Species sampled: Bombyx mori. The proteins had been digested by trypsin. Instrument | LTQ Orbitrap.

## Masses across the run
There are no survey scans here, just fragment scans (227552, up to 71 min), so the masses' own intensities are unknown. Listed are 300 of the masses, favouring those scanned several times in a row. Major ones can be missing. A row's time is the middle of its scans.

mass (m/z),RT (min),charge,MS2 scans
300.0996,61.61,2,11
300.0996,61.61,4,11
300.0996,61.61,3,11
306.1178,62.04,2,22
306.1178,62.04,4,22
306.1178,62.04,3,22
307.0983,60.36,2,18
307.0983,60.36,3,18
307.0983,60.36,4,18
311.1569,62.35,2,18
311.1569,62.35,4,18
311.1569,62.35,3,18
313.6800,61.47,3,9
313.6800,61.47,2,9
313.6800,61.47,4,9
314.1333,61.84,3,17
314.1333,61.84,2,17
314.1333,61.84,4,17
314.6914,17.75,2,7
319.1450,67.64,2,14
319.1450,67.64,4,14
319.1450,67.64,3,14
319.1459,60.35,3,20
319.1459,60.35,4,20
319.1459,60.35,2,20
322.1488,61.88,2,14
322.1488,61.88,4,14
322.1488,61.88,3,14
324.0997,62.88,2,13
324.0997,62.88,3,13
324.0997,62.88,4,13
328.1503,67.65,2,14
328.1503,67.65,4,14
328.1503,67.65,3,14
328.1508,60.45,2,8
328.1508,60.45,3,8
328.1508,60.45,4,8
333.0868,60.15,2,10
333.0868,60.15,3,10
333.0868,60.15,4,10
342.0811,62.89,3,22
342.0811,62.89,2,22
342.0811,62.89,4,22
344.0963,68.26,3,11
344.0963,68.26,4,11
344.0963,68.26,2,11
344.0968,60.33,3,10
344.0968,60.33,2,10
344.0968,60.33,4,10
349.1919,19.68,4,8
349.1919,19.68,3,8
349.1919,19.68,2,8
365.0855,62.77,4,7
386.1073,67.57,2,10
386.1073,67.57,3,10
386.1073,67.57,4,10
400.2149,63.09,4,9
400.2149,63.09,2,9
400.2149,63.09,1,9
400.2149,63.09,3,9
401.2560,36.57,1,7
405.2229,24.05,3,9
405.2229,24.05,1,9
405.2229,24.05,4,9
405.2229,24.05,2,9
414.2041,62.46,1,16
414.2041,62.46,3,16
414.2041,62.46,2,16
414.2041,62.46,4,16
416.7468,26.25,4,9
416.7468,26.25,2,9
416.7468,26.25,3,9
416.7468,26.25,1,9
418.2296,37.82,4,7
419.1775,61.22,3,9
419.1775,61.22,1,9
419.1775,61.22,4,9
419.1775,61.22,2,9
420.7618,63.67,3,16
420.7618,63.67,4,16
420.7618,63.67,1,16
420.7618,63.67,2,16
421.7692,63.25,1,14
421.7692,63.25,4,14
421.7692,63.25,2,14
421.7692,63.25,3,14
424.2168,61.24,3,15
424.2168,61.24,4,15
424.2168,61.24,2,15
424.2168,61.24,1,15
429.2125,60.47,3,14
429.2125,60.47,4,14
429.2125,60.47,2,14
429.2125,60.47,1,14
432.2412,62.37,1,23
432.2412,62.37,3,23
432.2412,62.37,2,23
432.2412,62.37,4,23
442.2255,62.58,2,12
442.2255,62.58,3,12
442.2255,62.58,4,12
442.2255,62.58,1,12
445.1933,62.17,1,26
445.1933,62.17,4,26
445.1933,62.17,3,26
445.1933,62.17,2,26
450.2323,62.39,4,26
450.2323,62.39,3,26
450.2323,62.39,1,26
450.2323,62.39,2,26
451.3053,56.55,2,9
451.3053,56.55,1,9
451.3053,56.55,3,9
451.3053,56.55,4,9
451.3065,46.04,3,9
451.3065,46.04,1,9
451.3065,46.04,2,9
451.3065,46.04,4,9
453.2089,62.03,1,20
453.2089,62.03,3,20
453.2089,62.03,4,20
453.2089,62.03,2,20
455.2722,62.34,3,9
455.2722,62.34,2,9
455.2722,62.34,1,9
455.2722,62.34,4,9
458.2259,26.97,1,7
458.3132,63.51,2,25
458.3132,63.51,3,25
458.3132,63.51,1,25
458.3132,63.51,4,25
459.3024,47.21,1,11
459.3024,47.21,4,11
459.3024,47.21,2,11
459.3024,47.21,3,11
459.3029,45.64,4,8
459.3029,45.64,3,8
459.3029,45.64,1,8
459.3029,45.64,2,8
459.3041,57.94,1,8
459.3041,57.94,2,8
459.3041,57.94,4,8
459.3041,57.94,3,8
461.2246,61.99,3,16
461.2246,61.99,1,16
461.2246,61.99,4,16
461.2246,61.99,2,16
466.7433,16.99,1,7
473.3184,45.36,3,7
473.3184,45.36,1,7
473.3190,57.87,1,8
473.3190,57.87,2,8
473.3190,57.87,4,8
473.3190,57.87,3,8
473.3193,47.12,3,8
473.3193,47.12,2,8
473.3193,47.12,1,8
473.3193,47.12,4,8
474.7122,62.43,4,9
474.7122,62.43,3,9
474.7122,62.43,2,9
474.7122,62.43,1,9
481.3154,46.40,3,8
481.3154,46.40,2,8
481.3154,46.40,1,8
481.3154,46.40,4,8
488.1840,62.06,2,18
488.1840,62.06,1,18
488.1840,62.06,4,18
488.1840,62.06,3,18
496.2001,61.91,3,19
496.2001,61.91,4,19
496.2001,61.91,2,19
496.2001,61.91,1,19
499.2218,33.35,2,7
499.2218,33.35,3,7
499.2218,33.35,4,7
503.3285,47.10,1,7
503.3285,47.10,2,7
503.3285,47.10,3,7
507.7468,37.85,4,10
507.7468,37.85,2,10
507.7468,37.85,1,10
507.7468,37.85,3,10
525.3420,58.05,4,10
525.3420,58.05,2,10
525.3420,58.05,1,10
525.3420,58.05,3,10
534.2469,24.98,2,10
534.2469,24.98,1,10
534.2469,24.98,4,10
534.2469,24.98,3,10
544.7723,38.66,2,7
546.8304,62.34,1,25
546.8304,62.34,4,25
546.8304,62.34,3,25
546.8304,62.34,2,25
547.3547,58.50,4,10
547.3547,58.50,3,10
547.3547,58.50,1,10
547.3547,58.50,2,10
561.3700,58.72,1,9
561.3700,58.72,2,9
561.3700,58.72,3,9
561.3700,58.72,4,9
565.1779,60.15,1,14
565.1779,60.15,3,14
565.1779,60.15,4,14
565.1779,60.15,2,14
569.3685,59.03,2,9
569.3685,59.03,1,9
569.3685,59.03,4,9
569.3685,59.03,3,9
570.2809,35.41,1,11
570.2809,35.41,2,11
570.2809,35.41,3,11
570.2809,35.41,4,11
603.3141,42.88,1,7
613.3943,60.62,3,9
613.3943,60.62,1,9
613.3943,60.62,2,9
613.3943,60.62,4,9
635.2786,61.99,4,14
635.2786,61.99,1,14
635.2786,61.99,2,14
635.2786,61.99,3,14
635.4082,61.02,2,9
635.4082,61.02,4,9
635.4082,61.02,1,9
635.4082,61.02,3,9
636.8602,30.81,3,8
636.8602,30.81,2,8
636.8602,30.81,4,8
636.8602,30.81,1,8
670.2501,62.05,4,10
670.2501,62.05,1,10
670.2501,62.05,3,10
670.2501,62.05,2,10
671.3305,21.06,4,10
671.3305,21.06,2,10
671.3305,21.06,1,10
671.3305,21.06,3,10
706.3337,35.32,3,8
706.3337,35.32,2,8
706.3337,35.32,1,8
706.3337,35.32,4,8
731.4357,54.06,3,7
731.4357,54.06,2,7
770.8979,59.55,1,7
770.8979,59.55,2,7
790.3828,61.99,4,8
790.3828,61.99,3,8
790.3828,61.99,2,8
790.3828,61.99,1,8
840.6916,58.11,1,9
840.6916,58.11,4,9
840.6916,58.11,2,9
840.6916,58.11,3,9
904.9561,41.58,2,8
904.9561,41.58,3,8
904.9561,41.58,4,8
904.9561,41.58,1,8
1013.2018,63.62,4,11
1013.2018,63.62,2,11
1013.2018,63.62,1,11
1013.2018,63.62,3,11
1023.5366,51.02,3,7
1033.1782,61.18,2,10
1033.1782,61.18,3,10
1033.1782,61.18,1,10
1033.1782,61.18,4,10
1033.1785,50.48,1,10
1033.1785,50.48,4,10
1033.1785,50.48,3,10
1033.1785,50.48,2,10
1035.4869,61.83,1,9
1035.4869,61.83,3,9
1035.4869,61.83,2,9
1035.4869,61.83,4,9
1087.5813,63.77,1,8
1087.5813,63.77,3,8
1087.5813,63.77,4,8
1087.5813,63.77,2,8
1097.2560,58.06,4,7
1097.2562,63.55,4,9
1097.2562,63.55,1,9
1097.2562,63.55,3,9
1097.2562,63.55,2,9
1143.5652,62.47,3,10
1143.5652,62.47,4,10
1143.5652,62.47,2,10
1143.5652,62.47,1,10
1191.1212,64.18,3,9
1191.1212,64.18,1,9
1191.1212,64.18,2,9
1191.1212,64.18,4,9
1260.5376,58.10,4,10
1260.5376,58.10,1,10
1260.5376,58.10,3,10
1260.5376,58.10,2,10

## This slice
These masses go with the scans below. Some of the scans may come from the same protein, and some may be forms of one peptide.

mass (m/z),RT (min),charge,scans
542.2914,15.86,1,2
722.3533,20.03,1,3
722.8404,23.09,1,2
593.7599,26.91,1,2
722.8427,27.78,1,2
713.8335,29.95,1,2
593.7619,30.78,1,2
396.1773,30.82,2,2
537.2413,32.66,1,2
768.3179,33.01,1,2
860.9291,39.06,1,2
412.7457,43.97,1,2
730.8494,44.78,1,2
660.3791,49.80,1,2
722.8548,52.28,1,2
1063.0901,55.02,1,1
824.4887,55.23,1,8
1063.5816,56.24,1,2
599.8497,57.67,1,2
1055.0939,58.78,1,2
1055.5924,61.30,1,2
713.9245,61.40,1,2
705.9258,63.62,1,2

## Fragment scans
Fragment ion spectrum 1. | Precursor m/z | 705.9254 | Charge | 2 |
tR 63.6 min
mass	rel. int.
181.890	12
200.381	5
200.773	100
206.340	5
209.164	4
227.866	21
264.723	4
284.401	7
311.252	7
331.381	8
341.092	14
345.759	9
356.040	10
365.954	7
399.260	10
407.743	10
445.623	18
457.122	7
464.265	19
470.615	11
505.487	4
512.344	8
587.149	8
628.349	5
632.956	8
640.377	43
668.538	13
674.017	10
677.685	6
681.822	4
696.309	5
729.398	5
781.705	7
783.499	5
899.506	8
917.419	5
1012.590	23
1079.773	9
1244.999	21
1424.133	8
Potential peptides:
1. GMAALALTGLLPAVL 80%
Source protein: Apolipophorins (A0A8R2AHC4), if the peptide is right
Assignments: b11 at 1012.590 | y4 at 399.260 | b10 at 899.506 | y5 at 512.344 | b7 at 628.349 | y8 at 783.499 | b8 at 729.398

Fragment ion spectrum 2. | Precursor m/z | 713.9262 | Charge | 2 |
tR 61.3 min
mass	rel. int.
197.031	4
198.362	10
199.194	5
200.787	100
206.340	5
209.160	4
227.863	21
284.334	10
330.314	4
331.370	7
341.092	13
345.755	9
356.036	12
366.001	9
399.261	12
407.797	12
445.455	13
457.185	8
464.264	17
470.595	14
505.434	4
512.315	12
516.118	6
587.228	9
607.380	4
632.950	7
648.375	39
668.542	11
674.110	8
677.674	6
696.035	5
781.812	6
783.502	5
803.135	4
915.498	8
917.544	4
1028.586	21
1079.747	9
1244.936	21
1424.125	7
Potential peptides:
1. GM(ox)AALALTGLLPAVL 60%
Source protein: Apolipophorins (A0A8R2AHC4), if the peptide is right
Assignments: b11 at 1028.586 | y4 at 399.261 | b10 at 915.498 | y8 at 783.502

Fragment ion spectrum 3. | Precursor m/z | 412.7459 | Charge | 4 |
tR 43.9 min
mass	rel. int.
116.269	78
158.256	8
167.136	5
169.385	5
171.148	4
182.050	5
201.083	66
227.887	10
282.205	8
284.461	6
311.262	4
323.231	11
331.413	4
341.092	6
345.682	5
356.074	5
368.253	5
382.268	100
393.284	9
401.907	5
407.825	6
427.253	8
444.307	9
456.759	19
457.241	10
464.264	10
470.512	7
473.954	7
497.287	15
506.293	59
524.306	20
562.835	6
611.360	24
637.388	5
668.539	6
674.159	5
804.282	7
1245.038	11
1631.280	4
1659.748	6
Potential peptides:
1. DIVVPLVSHLIDSLK 90%
Source protein: Apolipophorins (A0A8R2AHC4)
Assignments: y9^2 at 506.293 | y11^2 at 611.360 | b5 at 524.306 | y8^2 at 456.759 | y9-H2O^2 at 497.287 | b4 at 427.253 | y13^3 at 473.954 | y10^2 at 562.835 | b6 at 637.388

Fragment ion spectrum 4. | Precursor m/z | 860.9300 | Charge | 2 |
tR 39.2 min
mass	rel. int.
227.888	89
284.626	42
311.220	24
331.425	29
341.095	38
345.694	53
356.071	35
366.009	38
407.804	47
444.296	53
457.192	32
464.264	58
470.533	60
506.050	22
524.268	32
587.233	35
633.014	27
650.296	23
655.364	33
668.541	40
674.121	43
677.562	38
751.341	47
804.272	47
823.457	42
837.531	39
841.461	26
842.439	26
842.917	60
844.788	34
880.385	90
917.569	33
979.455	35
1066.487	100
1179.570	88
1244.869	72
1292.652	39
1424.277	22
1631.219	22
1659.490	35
Potential peptides:
1. Q(deam)ADIILSVETTESN(deam)AK 85%
Source protein: Apolipophorins (A0A8R2AHC4)
Assignments: y10 at 1066.487 | y8 at 880.385 | y11 at 1179.570 | y7 at 751.341 | b8-H2O at 823.457 | y12 at 1292.652 | y9 at 979.455 | b6 at 655.364 | b5-H2O at 524.268 | b8 at 841.461 | y6 at 650.296

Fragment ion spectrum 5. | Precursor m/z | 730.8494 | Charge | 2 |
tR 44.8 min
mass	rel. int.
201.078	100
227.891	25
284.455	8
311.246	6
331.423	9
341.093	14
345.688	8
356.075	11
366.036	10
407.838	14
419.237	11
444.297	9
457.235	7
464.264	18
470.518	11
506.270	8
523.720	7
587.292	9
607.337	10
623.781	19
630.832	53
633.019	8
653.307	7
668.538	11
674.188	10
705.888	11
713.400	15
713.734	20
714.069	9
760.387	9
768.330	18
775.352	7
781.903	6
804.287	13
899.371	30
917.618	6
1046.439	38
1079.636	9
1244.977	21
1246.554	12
Potential peptides:
1. TLSLFMDM(ox)SPFR 99%
Source protein: Apolipophorins (A0A8R2AHC4)
Assignments: y8 at 1046.439 | y7 at 899.371 | y10^2 at 623.781 | y6 at 768.330 | y10 at 1246.554 | y3 at 419.237 | y4 at 506.270 | y5 at 653.307 | y8^2 at 523.720

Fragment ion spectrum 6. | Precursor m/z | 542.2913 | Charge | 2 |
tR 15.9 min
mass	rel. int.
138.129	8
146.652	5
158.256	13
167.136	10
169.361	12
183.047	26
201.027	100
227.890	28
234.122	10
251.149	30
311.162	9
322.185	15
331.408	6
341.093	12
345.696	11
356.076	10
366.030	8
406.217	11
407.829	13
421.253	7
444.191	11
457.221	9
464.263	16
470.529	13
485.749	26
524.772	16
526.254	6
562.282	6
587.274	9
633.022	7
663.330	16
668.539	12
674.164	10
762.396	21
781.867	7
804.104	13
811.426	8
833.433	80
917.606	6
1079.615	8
Potential peptides:
1. IHAVTGTDAAK 99%
Source protein: Apolipophorins (A0A8R2AHC4)
Assignments: y9 at 833.433 | b2 at 251.149 | y10^2 at 485.749 | y8 at 762.396 | y7 at 663.330 | b3 at 322.185 | b4 at 421.253 | y6 at 562.282

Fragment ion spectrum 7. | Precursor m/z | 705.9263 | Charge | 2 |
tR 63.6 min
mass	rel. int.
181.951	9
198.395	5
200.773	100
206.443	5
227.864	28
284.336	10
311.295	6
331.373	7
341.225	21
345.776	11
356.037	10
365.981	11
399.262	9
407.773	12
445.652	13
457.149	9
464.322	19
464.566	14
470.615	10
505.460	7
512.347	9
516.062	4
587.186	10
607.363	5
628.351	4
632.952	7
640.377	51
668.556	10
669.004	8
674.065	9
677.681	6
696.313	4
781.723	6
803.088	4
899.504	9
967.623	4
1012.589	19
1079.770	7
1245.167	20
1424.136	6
Potential peptides:
1. GMAALALTGLLPAVL 75%
Source protein: Apolipophorins (A0A8R2AHC4), if the peptide is right
Assignments: b11 at 1012.589 | b10 at 899.504 | y4 at 399.262 | y5 at 512.347 | b7 at 628.351 | y10 at 967.623

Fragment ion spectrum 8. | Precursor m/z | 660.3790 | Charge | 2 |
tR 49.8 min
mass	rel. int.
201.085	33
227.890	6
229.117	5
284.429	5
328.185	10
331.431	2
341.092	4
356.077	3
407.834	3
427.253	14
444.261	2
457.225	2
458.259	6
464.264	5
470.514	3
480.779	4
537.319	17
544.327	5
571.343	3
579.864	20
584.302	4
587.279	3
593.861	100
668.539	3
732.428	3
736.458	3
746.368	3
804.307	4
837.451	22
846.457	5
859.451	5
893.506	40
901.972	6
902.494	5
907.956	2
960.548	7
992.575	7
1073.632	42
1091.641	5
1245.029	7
Potential peptides:
1. DIVVPLVSHLID 98%
Source protein: Apolipophorins (A0A8R2AHC4)
Assignments: b11^2 at 593.861 | b10 at 1073.632 | y8 at 893.506 | b10^2 at 537.319 | b4 at 427.253 | b3 at 328.185 | b9 at 960.548 | y9 at 992.575 | y10 at 1091.641 | b2 at 229.117 | y5 at 584.302 | b9^2 at 480.779 | b7 at 736.458

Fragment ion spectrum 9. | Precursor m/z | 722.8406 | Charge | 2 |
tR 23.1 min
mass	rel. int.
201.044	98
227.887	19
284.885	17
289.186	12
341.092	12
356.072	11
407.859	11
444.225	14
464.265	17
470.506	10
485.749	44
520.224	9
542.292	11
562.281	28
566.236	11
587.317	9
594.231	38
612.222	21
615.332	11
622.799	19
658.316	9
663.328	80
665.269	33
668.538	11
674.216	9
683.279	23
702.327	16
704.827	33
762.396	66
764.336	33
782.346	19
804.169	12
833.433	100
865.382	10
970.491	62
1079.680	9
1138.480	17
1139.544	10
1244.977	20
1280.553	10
Compared with scan 6, this peptide measures about 361.10 Da heavier. Recurring here: scan 6's y6, y7, y8, y9 and y10^2. Moved by the same mass: that scan's b3 to 683.279 (b6 here), b4 to 782.346 (b7 here).
Potential peptides:
1. Q[+0.9840]AC[+58.0055]IHAVTGTDAAK 90%
Source protein: Apolipophorins (A0A8R2AHC4)
Assignments: y9 at 833.433 | y7 at 663.328 | y8 at 762.396 | y10 at 970.491 | y10^2 at 485.749 | b5-H2O at 594.231 | b6-H2O at 665.269 | b7-H2O at 764.336 | y6 at 562.281 | b6 at 683.279 | b7 at 782.346 | y12^2 at 622.799 | b11-H2O at 1138.480 | y3 at 289.186 | y11^2 at 542.292 | b13-H2O at 1280.553 | b8-H2O at 865.382 | y13^2 at 658.316

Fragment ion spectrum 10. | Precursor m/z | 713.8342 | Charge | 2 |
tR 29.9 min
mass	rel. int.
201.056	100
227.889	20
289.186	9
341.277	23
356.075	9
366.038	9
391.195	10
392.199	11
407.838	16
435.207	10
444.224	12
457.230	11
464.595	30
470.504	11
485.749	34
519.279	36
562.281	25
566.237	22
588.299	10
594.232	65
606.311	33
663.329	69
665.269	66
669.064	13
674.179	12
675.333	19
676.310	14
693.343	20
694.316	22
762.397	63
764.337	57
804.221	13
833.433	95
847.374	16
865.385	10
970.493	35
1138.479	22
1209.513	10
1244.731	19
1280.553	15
Compared with scan 9, the neutral mass is about 18.01 Da lighter. The peaks in common include that scan's y3, y6, y7, y8, y9, y10 and y10^2. Shifted by that mass: scan 9's b6 to 665.269, b7 to 764.337.
Potential peptides:
1. [-17.0265]-QAC[+58.0055]IHAVTGTDAAK 90%
Source protein: Apolipophorins (A0A8R2AHC4)
Assignments: y9 at 833.433 | y7 at 663.329 | b6 at 665.269 | b5 at 594.232 | y8 at 762.397 | b7 at 764.337 | y10 at 970.493 | y10^2 at 485.749 | y6 at 562.281 | a5 at 566.237 | b11 at 1138.479 | b8-H2O at 847.374 | b13 at 1280.553 | b12 at 1209.513 | b8 at 865.385 | y3 at 289.186

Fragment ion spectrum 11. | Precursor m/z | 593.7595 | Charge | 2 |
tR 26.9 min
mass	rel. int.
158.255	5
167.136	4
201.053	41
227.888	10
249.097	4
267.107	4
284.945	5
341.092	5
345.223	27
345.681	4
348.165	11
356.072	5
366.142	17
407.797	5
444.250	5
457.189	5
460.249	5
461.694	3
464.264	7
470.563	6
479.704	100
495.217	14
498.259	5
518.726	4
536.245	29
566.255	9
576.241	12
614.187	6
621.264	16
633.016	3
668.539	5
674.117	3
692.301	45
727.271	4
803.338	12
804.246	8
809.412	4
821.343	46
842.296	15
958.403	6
Potential peptides:
1. DLHEAC[+58.0055]DLGR 90%
Source protein: Apolipophorins (A0A8R2AHC4)
Assignments: y8^2 at 479.704 | y7 at 821.343 | y6 at 692.301 | y9^2 at 536.245 | y3 at 345.223 | y5 at 621.264 | b7 at 842.296 | b4 at 495.217 | y7-H2O at 803.338 | b3-H2O at 348.165 | b5 at 566.255 | y8 at 958.403 | y4 at 460.249 | internal HE at 267.107 | internal HE-H2O at 249.097 | b6 at 727.271

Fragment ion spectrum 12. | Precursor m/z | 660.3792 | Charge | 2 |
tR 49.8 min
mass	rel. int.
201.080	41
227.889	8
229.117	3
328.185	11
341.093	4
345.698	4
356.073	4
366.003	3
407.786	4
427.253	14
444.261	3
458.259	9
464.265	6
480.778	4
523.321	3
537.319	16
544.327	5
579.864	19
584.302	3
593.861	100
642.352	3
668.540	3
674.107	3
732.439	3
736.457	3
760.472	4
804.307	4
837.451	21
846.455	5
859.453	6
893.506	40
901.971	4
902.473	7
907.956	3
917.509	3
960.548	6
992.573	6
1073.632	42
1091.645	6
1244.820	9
The same precursor as scan 8 and at about the same time. Recurring here: that scan's b9^2, b10, b10^2, b11^2, y5, y8, y9 and y10.
Potential peptides:
1. DIVVPLVSHLID 98%
Source protein: Apolipophorins (A0A8R2AHC4)
Assignments: b11^2 at 593.861 | b10 at 1073.632 | y8 at 893.506 | b10^2 at 537.319 | b4 at 427.253 | b3 at 328.185 | y9 at 992.573 | y10 at 1091.645 | b9 at 960.548 | b9^2 at 480.778 | b7 at 736.457 | b2 at 229.117 | y5 at 584.302

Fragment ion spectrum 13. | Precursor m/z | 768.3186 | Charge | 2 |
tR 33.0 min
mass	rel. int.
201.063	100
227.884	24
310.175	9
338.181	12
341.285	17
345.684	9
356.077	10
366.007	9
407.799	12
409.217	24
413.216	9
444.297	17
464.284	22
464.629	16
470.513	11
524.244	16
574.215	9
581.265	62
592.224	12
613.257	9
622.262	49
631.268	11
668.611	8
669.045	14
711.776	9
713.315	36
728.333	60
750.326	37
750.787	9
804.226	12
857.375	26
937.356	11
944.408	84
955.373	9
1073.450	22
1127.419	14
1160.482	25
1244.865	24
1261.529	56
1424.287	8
Potential peptides:
1. IC[+58.0055]TSESEFGN[+0.9840]AYR 90%
Source protein: Apolipophorins (A0A8R2AHC4)
Assignments: y8 at 944.408 | y5 at 581.265 | y6 at 728.333 | y11 at 1261.529 | y11-H2O^2 at 622.262 | y7 at 857.375 | y10 at 1160.482 | y3 at 409.217 | y9 at 1073.450 | y4 at 524.244 | b10 at 1127.419 | y2 at 338.181 | b5 at 592.224 | y11^2 at 631.268 | b8-H2O at 937.356 | b8 at 955.373 | b5-H2O at 574.215 | y12^2 at 711.776

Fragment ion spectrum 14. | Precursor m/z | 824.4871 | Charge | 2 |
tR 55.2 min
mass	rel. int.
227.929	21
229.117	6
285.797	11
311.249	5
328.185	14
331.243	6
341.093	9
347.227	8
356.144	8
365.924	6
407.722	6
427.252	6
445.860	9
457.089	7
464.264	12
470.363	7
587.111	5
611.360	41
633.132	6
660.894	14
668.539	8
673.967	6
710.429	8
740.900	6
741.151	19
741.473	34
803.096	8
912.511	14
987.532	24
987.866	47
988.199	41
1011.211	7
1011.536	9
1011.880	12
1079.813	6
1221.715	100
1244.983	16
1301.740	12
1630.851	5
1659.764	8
Against scan 12, this peptide measures about 328.22 Da heavier. The peaks in common include scan 12's b2, b3 and b4. Shifted by that mass: that scan's y5 to 912.511 (y8 here), y8 to 1221.715 (y11 here).
Potential peptides:
1. DIVVPLVSHLIDSLK 90%
Source protein: Apolipophorins (A0A8R2AHC4)
Assignments: y11 at 1221.715 | y11^2 at 611.360 | b3 at 328.185 | y8 at 912.511 | y12^2 at 660.894 | b12 at 1301.740 | y3 at 347.227 | y13^2 at 710.429 | b2 at 229.117 | b4 at 427.252

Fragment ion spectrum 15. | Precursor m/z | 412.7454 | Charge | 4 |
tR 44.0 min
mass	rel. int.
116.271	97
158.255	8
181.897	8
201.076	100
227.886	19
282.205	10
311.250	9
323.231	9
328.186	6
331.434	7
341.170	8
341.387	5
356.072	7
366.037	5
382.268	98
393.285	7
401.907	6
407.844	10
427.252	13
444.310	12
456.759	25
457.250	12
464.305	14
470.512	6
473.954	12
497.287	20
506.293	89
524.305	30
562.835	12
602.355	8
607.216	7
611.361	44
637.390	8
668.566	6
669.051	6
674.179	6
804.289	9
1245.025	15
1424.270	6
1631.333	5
Same precursor as scan 3 and at about the same time. Shared peaks include scan 3's b4, b5, b6, y8^2, y9^2, y10^2, y11^2 and y13^3.
Potential peptides:
1. DIVVPLVSHLIDSLK 90%
Source protein: Apolipophorins (A0A8R2AHC4)
Assignments: y9^2 at 506.293 | y11^2 at 611.361 | b5 at 524.305 | y8^2 at 456.759 | y9-H2O^2 at 497.287 | b4 at 427.252 | y13^3 at 473.954 | y10^2 at 562.835 | b6 at 637.390 | y11-H2O^2 at 602.355 | b3 at 328.186

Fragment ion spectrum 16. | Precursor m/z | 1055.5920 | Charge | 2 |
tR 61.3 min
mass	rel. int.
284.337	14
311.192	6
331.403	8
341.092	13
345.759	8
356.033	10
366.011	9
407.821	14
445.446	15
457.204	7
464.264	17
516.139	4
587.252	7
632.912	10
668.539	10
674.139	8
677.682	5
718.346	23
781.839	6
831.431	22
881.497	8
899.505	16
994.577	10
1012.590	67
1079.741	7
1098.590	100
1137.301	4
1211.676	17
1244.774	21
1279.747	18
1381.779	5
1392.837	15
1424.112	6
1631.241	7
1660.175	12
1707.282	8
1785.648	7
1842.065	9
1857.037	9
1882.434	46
Potential peptides: no confident match

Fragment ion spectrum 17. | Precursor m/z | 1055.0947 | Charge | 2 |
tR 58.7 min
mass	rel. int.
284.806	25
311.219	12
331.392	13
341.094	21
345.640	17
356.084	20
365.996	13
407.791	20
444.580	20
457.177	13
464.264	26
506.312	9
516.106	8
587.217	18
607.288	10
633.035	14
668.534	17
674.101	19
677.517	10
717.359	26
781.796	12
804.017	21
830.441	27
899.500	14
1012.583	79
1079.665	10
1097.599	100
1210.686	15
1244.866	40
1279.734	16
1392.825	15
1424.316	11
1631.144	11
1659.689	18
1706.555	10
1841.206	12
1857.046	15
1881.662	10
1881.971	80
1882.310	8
Potential peptides:
1. GMAALALTGLLPAVLPNVC[+58.0055]VK 55%
Source protein: Apolipophorins (A0A8R2AHC4), if the peptide is right
Assignments: y10 at 1097.599 | b11 at 1012.583 | y7 at 830.441 | y6 at 717.359 | b14 at 1279.734 | b15 at 1392.825 | y11 at 1210.686 | b10 at 899.500

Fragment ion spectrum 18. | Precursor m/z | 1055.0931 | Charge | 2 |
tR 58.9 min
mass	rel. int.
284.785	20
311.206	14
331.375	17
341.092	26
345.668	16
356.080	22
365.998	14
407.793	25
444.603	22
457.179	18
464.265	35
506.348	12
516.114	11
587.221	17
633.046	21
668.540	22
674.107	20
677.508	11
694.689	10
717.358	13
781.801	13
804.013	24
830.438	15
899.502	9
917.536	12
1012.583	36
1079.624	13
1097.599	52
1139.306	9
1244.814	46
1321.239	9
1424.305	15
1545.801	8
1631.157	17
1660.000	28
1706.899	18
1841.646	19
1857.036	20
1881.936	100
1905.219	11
Potential peptides:
1. GMAALALTGLLPAVLPNVC[+58.0055]VK 55%
Source protein: Apolipophorins (A0A8R2AHC4), if the peptide is right
Assignments: y10 at 1097.599 | b11 at 1012.583 | y7 at 830.438 | y6 at 717.358 | b10 at 899.502

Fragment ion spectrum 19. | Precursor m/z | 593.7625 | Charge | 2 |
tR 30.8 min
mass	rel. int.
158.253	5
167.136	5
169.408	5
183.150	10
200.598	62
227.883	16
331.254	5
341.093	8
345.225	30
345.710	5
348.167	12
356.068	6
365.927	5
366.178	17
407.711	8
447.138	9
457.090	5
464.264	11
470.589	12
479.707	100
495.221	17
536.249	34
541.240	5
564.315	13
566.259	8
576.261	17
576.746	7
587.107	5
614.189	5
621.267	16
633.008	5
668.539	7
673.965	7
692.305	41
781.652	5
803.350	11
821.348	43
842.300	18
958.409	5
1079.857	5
Same precursor as scan 11, but 4 min later. Recurring here: that scan's b7, y3, y5, y6, y7, y8, y8^2 and y9^2.
Potential peptides:
1. DLHEAC[+58.0055]DLGR 90%
Source protein: Apolipophorins (A0A8R2AHC4)
Assignments: y8^2 at 479.707 | y7 at 821.348 | y6 at 692.305 | y9^2 at 536.249 | y3 at 345.225 | b7 at 842.300 | b3 at 366.178 | b4 at 495.221 | y5 at 621.267 | b3-H2O at 348.167 | b5 at 566.259 | y8 at 958.409

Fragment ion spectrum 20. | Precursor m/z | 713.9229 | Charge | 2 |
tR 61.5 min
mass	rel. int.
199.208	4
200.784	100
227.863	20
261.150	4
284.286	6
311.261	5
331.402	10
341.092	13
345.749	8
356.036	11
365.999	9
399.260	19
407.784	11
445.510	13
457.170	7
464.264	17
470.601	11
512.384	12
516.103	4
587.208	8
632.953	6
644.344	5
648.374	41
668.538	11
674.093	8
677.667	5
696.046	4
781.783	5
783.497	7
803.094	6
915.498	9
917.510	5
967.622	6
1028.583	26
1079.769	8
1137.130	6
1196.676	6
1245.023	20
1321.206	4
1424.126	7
Potential peptides:
1. GM(ox)AALALTGLLPAVL 85%
Source protein: Apolipophorins (A0A8R2AHC4)
Assignments: b11 at 1028.583 | y4 at 399.260 | b10 at 915.498 | y8 at 783.497 | y10 at 967.622 | b13 at 1196.676 | b7 at 644.344

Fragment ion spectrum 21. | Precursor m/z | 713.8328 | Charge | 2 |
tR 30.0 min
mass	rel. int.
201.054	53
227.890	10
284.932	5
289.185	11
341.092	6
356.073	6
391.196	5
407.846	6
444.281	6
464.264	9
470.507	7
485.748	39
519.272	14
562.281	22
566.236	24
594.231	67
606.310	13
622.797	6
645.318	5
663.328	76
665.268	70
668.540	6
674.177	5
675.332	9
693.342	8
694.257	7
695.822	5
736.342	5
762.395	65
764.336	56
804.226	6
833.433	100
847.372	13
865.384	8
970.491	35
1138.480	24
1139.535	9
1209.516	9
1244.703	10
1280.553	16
The same precursor as scan 10 and at about the same time. Recurring here: scan 10's b13, y3, y6, y7, y8, y9, y10 and y10^2.
Potential peptides:
1. [-17.0265]-QAC[+58.0055]IHAVTGTDAAK 90%
Source protein: Apolipophorins (A0A8R2AHC4)
Assignments: y9 at 833.433 | y7 at 663.328 | b6 at 665.268 | b5 at 594.231 | y8 at 762.395 | b7 at 764.336 | y10^2 at 485.748 | y10 at 970.491 | a5 at 566.236 | b11 at 1138.480 | y6 at 562.281 | b13 at 1280.553 | b8-H2O at 847.372 | y3 at 289.185 | b12 at 1209.516 | b8 at 865.384 | y12^2 at 622.797 | a7 at 736.342 | y7-H2O at 645.318

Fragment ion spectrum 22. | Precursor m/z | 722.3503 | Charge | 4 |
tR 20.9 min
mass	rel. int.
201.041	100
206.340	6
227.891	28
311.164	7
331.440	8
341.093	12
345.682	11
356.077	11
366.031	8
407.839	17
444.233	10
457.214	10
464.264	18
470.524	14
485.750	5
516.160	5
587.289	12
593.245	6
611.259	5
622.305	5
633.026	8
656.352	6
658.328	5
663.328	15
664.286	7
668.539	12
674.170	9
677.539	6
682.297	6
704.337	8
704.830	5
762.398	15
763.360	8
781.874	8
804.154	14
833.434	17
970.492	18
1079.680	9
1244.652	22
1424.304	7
Potential peptides:
1. TLSLFM[+15.9949]DMSPFRQAC[+58.0055]IHAVTGTDAAK selected as M+1 30%
2. TLSLFMDM[+15.9949]SPFRQAC[+58.0055]IHAVTGTDAAK selected as M+1 30%
Source protein: Apolipophorins (A0A8R2AHC4), if the peptide is right
Assignments for the leading candidate: y10 at 970.492 | y9 at 833.434 | y7 at 663.328 | y8 at 762.398 | y10^2 at 485.750

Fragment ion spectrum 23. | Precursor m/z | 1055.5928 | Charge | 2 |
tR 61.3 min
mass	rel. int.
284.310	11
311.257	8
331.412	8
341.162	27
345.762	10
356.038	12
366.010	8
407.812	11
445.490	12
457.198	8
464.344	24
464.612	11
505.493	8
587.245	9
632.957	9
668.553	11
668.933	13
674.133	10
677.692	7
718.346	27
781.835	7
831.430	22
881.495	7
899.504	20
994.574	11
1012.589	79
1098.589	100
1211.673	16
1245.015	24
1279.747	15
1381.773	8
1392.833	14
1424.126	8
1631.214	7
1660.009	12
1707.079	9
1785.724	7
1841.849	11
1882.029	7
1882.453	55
Potential peptides: unassigned

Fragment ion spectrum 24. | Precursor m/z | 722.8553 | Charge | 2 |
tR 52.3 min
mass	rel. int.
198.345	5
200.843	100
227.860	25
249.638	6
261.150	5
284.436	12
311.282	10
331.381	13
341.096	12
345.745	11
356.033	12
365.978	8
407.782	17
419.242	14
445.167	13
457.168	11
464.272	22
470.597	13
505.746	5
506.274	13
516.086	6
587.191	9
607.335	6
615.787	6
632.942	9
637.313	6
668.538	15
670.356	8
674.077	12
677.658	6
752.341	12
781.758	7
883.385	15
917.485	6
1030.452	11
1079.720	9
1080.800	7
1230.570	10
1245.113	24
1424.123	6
Compared with scan 5, this peptide measures about 15.99 Da lighter. The peaks in common include scan 5's y3 and y4. Shifted by that mass: scan 5's y5 to 637.313, y6 to 752.341, y7 to 883.385, y8 to 1030.452, y10 to 1230.570.
Potential peptides:
1. TLSLFMDMSPFR 90%
Source protein: Apolipophorins (A0A8R2AHC4)
Assignments: y7 at 883.385 | y3 at 419.242 | y4 at 506.274 | y6 at 752.341 | y8 at 1030.452 | y10 at 1230.570 | y10^2 at 615.787 | y5 at 637.313

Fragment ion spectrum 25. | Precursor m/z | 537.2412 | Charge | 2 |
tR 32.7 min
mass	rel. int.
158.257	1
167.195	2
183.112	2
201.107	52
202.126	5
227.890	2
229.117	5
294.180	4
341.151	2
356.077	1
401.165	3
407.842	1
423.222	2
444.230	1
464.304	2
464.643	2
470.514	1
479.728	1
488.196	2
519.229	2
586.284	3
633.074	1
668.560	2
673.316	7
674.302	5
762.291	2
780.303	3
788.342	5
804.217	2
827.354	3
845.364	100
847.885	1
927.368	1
Potential peptides:
1. DIGDSYEFK 99%
Source protein: Apolipophorins (A0A8R2AHC4)
Assignments: y7 at 845.364 | y5 at 673.316 | y6 at 788.342 | b2 at 229.117 | y2 at 294.180 | y4 at 586.284 | b7 at 780.303 | b4 at 401.165 | y7-H2O at 827.354 | b7-H2O at 762.291 | b5 at 488.196 | y3 at 423.222 | y8^2 at 479.728 | b8 at 927.368

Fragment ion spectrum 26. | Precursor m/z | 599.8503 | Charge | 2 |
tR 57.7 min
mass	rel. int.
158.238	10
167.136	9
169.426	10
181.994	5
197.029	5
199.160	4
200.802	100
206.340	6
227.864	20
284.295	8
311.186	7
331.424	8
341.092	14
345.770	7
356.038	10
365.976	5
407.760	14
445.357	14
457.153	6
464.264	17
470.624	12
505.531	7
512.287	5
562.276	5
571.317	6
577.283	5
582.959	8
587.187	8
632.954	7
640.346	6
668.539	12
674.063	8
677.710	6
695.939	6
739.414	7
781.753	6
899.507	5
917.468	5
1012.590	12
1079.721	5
Potential peptides:
1. GMAALALTGLLPA 40%
Source protein: Apolipophorins (A0A8R2AHC4), if the peptide is right
Assignments: b11 at 1012.590 | b10 at 899.507

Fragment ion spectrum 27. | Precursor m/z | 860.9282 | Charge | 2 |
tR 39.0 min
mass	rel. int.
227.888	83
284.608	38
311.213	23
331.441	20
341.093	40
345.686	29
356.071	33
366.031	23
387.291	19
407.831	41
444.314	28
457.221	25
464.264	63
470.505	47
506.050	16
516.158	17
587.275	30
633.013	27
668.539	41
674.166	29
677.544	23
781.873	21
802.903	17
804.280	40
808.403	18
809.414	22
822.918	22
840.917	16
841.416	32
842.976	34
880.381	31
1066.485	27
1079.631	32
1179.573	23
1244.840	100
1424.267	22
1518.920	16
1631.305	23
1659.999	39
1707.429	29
Potential peptides: unassigned

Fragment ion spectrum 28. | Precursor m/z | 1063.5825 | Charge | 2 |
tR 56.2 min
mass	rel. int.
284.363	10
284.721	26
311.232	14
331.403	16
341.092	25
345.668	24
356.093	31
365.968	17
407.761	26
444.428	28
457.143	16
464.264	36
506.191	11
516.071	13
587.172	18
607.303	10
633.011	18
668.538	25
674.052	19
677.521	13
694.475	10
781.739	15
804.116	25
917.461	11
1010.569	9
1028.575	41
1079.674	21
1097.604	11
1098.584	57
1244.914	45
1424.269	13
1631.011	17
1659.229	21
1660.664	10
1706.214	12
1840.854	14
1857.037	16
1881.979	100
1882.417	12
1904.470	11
Potential peptides: none found

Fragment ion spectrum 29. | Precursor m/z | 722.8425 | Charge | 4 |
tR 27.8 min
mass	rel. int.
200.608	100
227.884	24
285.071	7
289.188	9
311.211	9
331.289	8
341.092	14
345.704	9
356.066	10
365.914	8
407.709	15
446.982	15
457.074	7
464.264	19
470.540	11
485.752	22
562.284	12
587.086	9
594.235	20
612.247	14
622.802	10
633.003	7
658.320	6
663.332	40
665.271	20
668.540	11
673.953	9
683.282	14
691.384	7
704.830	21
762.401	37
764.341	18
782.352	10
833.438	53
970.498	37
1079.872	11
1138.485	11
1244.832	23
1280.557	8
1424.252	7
Potential peptides:
1. TLSLFM[+15.9949]DMSPFRQ[+0.9840]AC[+58.0055]IHAVTGTDAAK selected as M+2 40%
2. TLSLFM[+15.9949]DMSPFRQAC[+58.0055]IHAVTGTDAAK selected as M+3 25%
3. TLSLFMDM[+15.9949]SPFRQAC[+58.0055]IHAVTGTDAAK selected as M+3 20%
Source protein: Apolipophorins (A0A8R2AHC4)
Assignments for the leading candidate: y9 at 833.438 | y7 at 663.332 | y8 at 762.401 | y10 at 970.498 | y10^2 at 485.752 | y6 at 562.284 | y12^2 at 622.802 | y3 at 289.188 | y13^2 at 658.320

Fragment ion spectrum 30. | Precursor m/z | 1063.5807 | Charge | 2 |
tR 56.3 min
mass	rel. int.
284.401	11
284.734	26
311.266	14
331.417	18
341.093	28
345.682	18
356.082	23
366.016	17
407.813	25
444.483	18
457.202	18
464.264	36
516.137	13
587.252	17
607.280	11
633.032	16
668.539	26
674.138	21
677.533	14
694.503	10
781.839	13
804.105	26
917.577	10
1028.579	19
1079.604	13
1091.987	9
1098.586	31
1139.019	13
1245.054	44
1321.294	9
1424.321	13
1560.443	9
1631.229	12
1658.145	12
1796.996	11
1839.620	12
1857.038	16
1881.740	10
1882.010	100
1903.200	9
Potential peptides: none found

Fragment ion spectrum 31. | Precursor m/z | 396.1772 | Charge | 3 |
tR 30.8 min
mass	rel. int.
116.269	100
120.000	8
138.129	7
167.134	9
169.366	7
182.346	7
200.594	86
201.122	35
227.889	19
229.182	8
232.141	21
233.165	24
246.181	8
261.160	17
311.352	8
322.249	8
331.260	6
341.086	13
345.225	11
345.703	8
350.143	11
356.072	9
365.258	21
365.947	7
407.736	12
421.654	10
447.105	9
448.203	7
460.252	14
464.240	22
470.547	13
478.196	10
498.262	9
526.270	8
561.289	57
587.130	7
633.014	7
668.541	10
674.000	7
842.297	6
The same neutral mass as scan 11, at another charge, but 4 min later. The peaks in common include scan 11's b7, y3 and y4.
Potential peptides:
1. DLHEAC[+58.0055]DLGR 90%
Source protein: Apolipophorins (A0A8R2AHC4)
Assignments: a2 at 201.122 | y2 at 232.141 | y4 at 460.252 | y3 at 345.225 | b7^2 at 421.654 | b8^2 at 478.196 | b7 at 842.297

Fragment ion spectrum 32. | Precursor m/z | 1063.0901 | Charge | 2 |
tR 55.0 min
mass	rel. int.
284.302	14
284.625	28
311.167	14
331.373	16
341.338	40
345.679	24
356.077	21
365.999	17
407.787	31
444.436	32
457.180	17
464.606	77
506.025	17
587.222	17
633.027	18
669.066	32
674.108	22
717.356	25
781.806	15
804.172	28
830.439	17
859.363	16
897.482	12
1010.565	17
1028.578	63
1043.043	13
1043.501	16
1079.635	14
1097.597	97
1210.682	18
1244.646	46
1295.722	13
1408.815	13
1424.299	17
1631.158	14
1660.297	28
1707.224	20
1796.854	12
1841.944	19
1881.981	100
Potential peptides:
1. GM[+15.9949]AALALTGLLPAVLPNVC[+58.0055]VK 60%
Source protein: Apolipophorins (A0A8R2AHC4), if the peptide is right
Assignments: y10 at 1097.597 | b11 at 1028.578 | y6 at 717.356 | y11 at 1210.682 | b11-H2O at 1010.565 | y7 at 830.439 | b14 at 1295.722 | b15 at 1408.815 | b10-H2O at 897.482

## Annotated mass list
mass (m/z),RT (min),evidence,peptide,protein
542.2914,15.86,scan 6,IHAVTGTDAAK,Apolipophorins (A0A8R2AHC4)
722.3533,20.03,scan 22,TLSLFM[+15.9949]DMSPFRQAC[+58.0055]IHAVTGTDAAK selected as M+1 (only a guess),"Apolipophorins (A0A8R2AHC4), if the peptide is right"
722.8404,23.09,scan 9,Q[+0.9840]AC[+58.0055]IHAVTGTDAAK,Apolipophorins (A0A8R2AHC4)
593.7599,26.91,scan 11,DLHEAC[+58.0055]DLGR,Apolipophorins (A0A8R2AHC4)
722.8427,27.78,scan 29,TLSLFM[+15.9949]DMSPFRQ[+0.9840]AC[+58.0055]IHAVTGTDAAK selected as M+2 (modification uncertain),Apolipophorins (A0A8R2AHC4)
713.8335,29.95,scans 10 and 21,[-17.0265]-QAC[+58.0055]IHAVTGTDAAK,Apolipophorins (A0A8R2AHC4)
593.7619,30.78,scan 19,DLHEAC[+58.0055]DLGR,Apolipophorins (A0A8R2AHC4)
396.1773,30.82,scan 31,DLHEAC[+58.0055]DLGR,Apolipophorins (A0A8R2AHC4)
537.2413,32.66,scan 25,DIGDSYEFK,Apolipophorins (A0A8R2AHC4)
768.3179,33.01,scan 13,IC[+58.0055]TSESEFGN[+0.9840]AYR,Apolipophorins (A0A8R2AHC4)
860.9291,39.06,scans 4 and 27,Q(deam)ADIILSVETTESN(deam)AK,Apolipophorins (A0A8R2AHC4)
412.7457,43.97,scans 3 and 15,DIVVPLVSHLIDSLK,Apolipophorins (A0A8R2AHC4)
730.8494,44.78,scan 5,TLSLFMDM(ox)SPFR,Apolipophorins (A0A8R2AHC4)
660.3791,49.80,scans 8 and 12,DIVVPLVSHLID,Apolipophorins (A0A8R2AHC4)
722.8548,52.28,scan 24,TLSLFMDMSPFR,Apolipophorins (A0A8R2AHC4)
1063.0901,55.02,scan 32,GM[+15.9949]AALALTGLLPAVLPNVC[+58.0055]VK (uncertain),"Apolipophorins (A0A8R2AHC4), if the peptide is right"
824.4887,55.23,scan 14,DIVVPLVSHLIDSLK,Apolipophorins (A0A8R2AHC4)
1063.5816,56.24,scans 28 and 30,unknown,-
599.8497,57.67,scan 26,GMAALALTGLLPA (only a guess),"Apolipophorins (A0A8R2AHC4), if the peptide is right"
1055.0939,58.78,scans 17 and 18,GMAALALTGLLPAVLPNVC[+58.0055]VK (uncertain),"Apolipophorins (A0A8R2AHC4), if the peptide is right"
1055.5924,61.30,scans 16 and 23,unknown,-
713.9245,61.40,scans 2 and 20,GM(ox)AALALTGLLPAVL,Apolipophorins (A0A8R2AHC4)
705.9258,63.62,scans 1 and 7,GMAALALTGLLPAVL (uncertain),"Apolipophorins (A0A8R2AHC4), if the peptide is right"

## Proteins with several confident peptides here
- Scans 3, 4, 5, 6, 8, 9, 10, 11, 12, 13, 14, 15, 19, 20, 21, 24, 25, 29 and 31: 11 peptides of Apolipophorins (A0A8R2AHC4). These scans cover residues 2892-2904, 2943-2993, 3008-3016, 3021-3036 and 3040-3054 of its 3317 residues. Scans 1, 2, 7, 17, 18, 22, 26 and 32 may belong here too.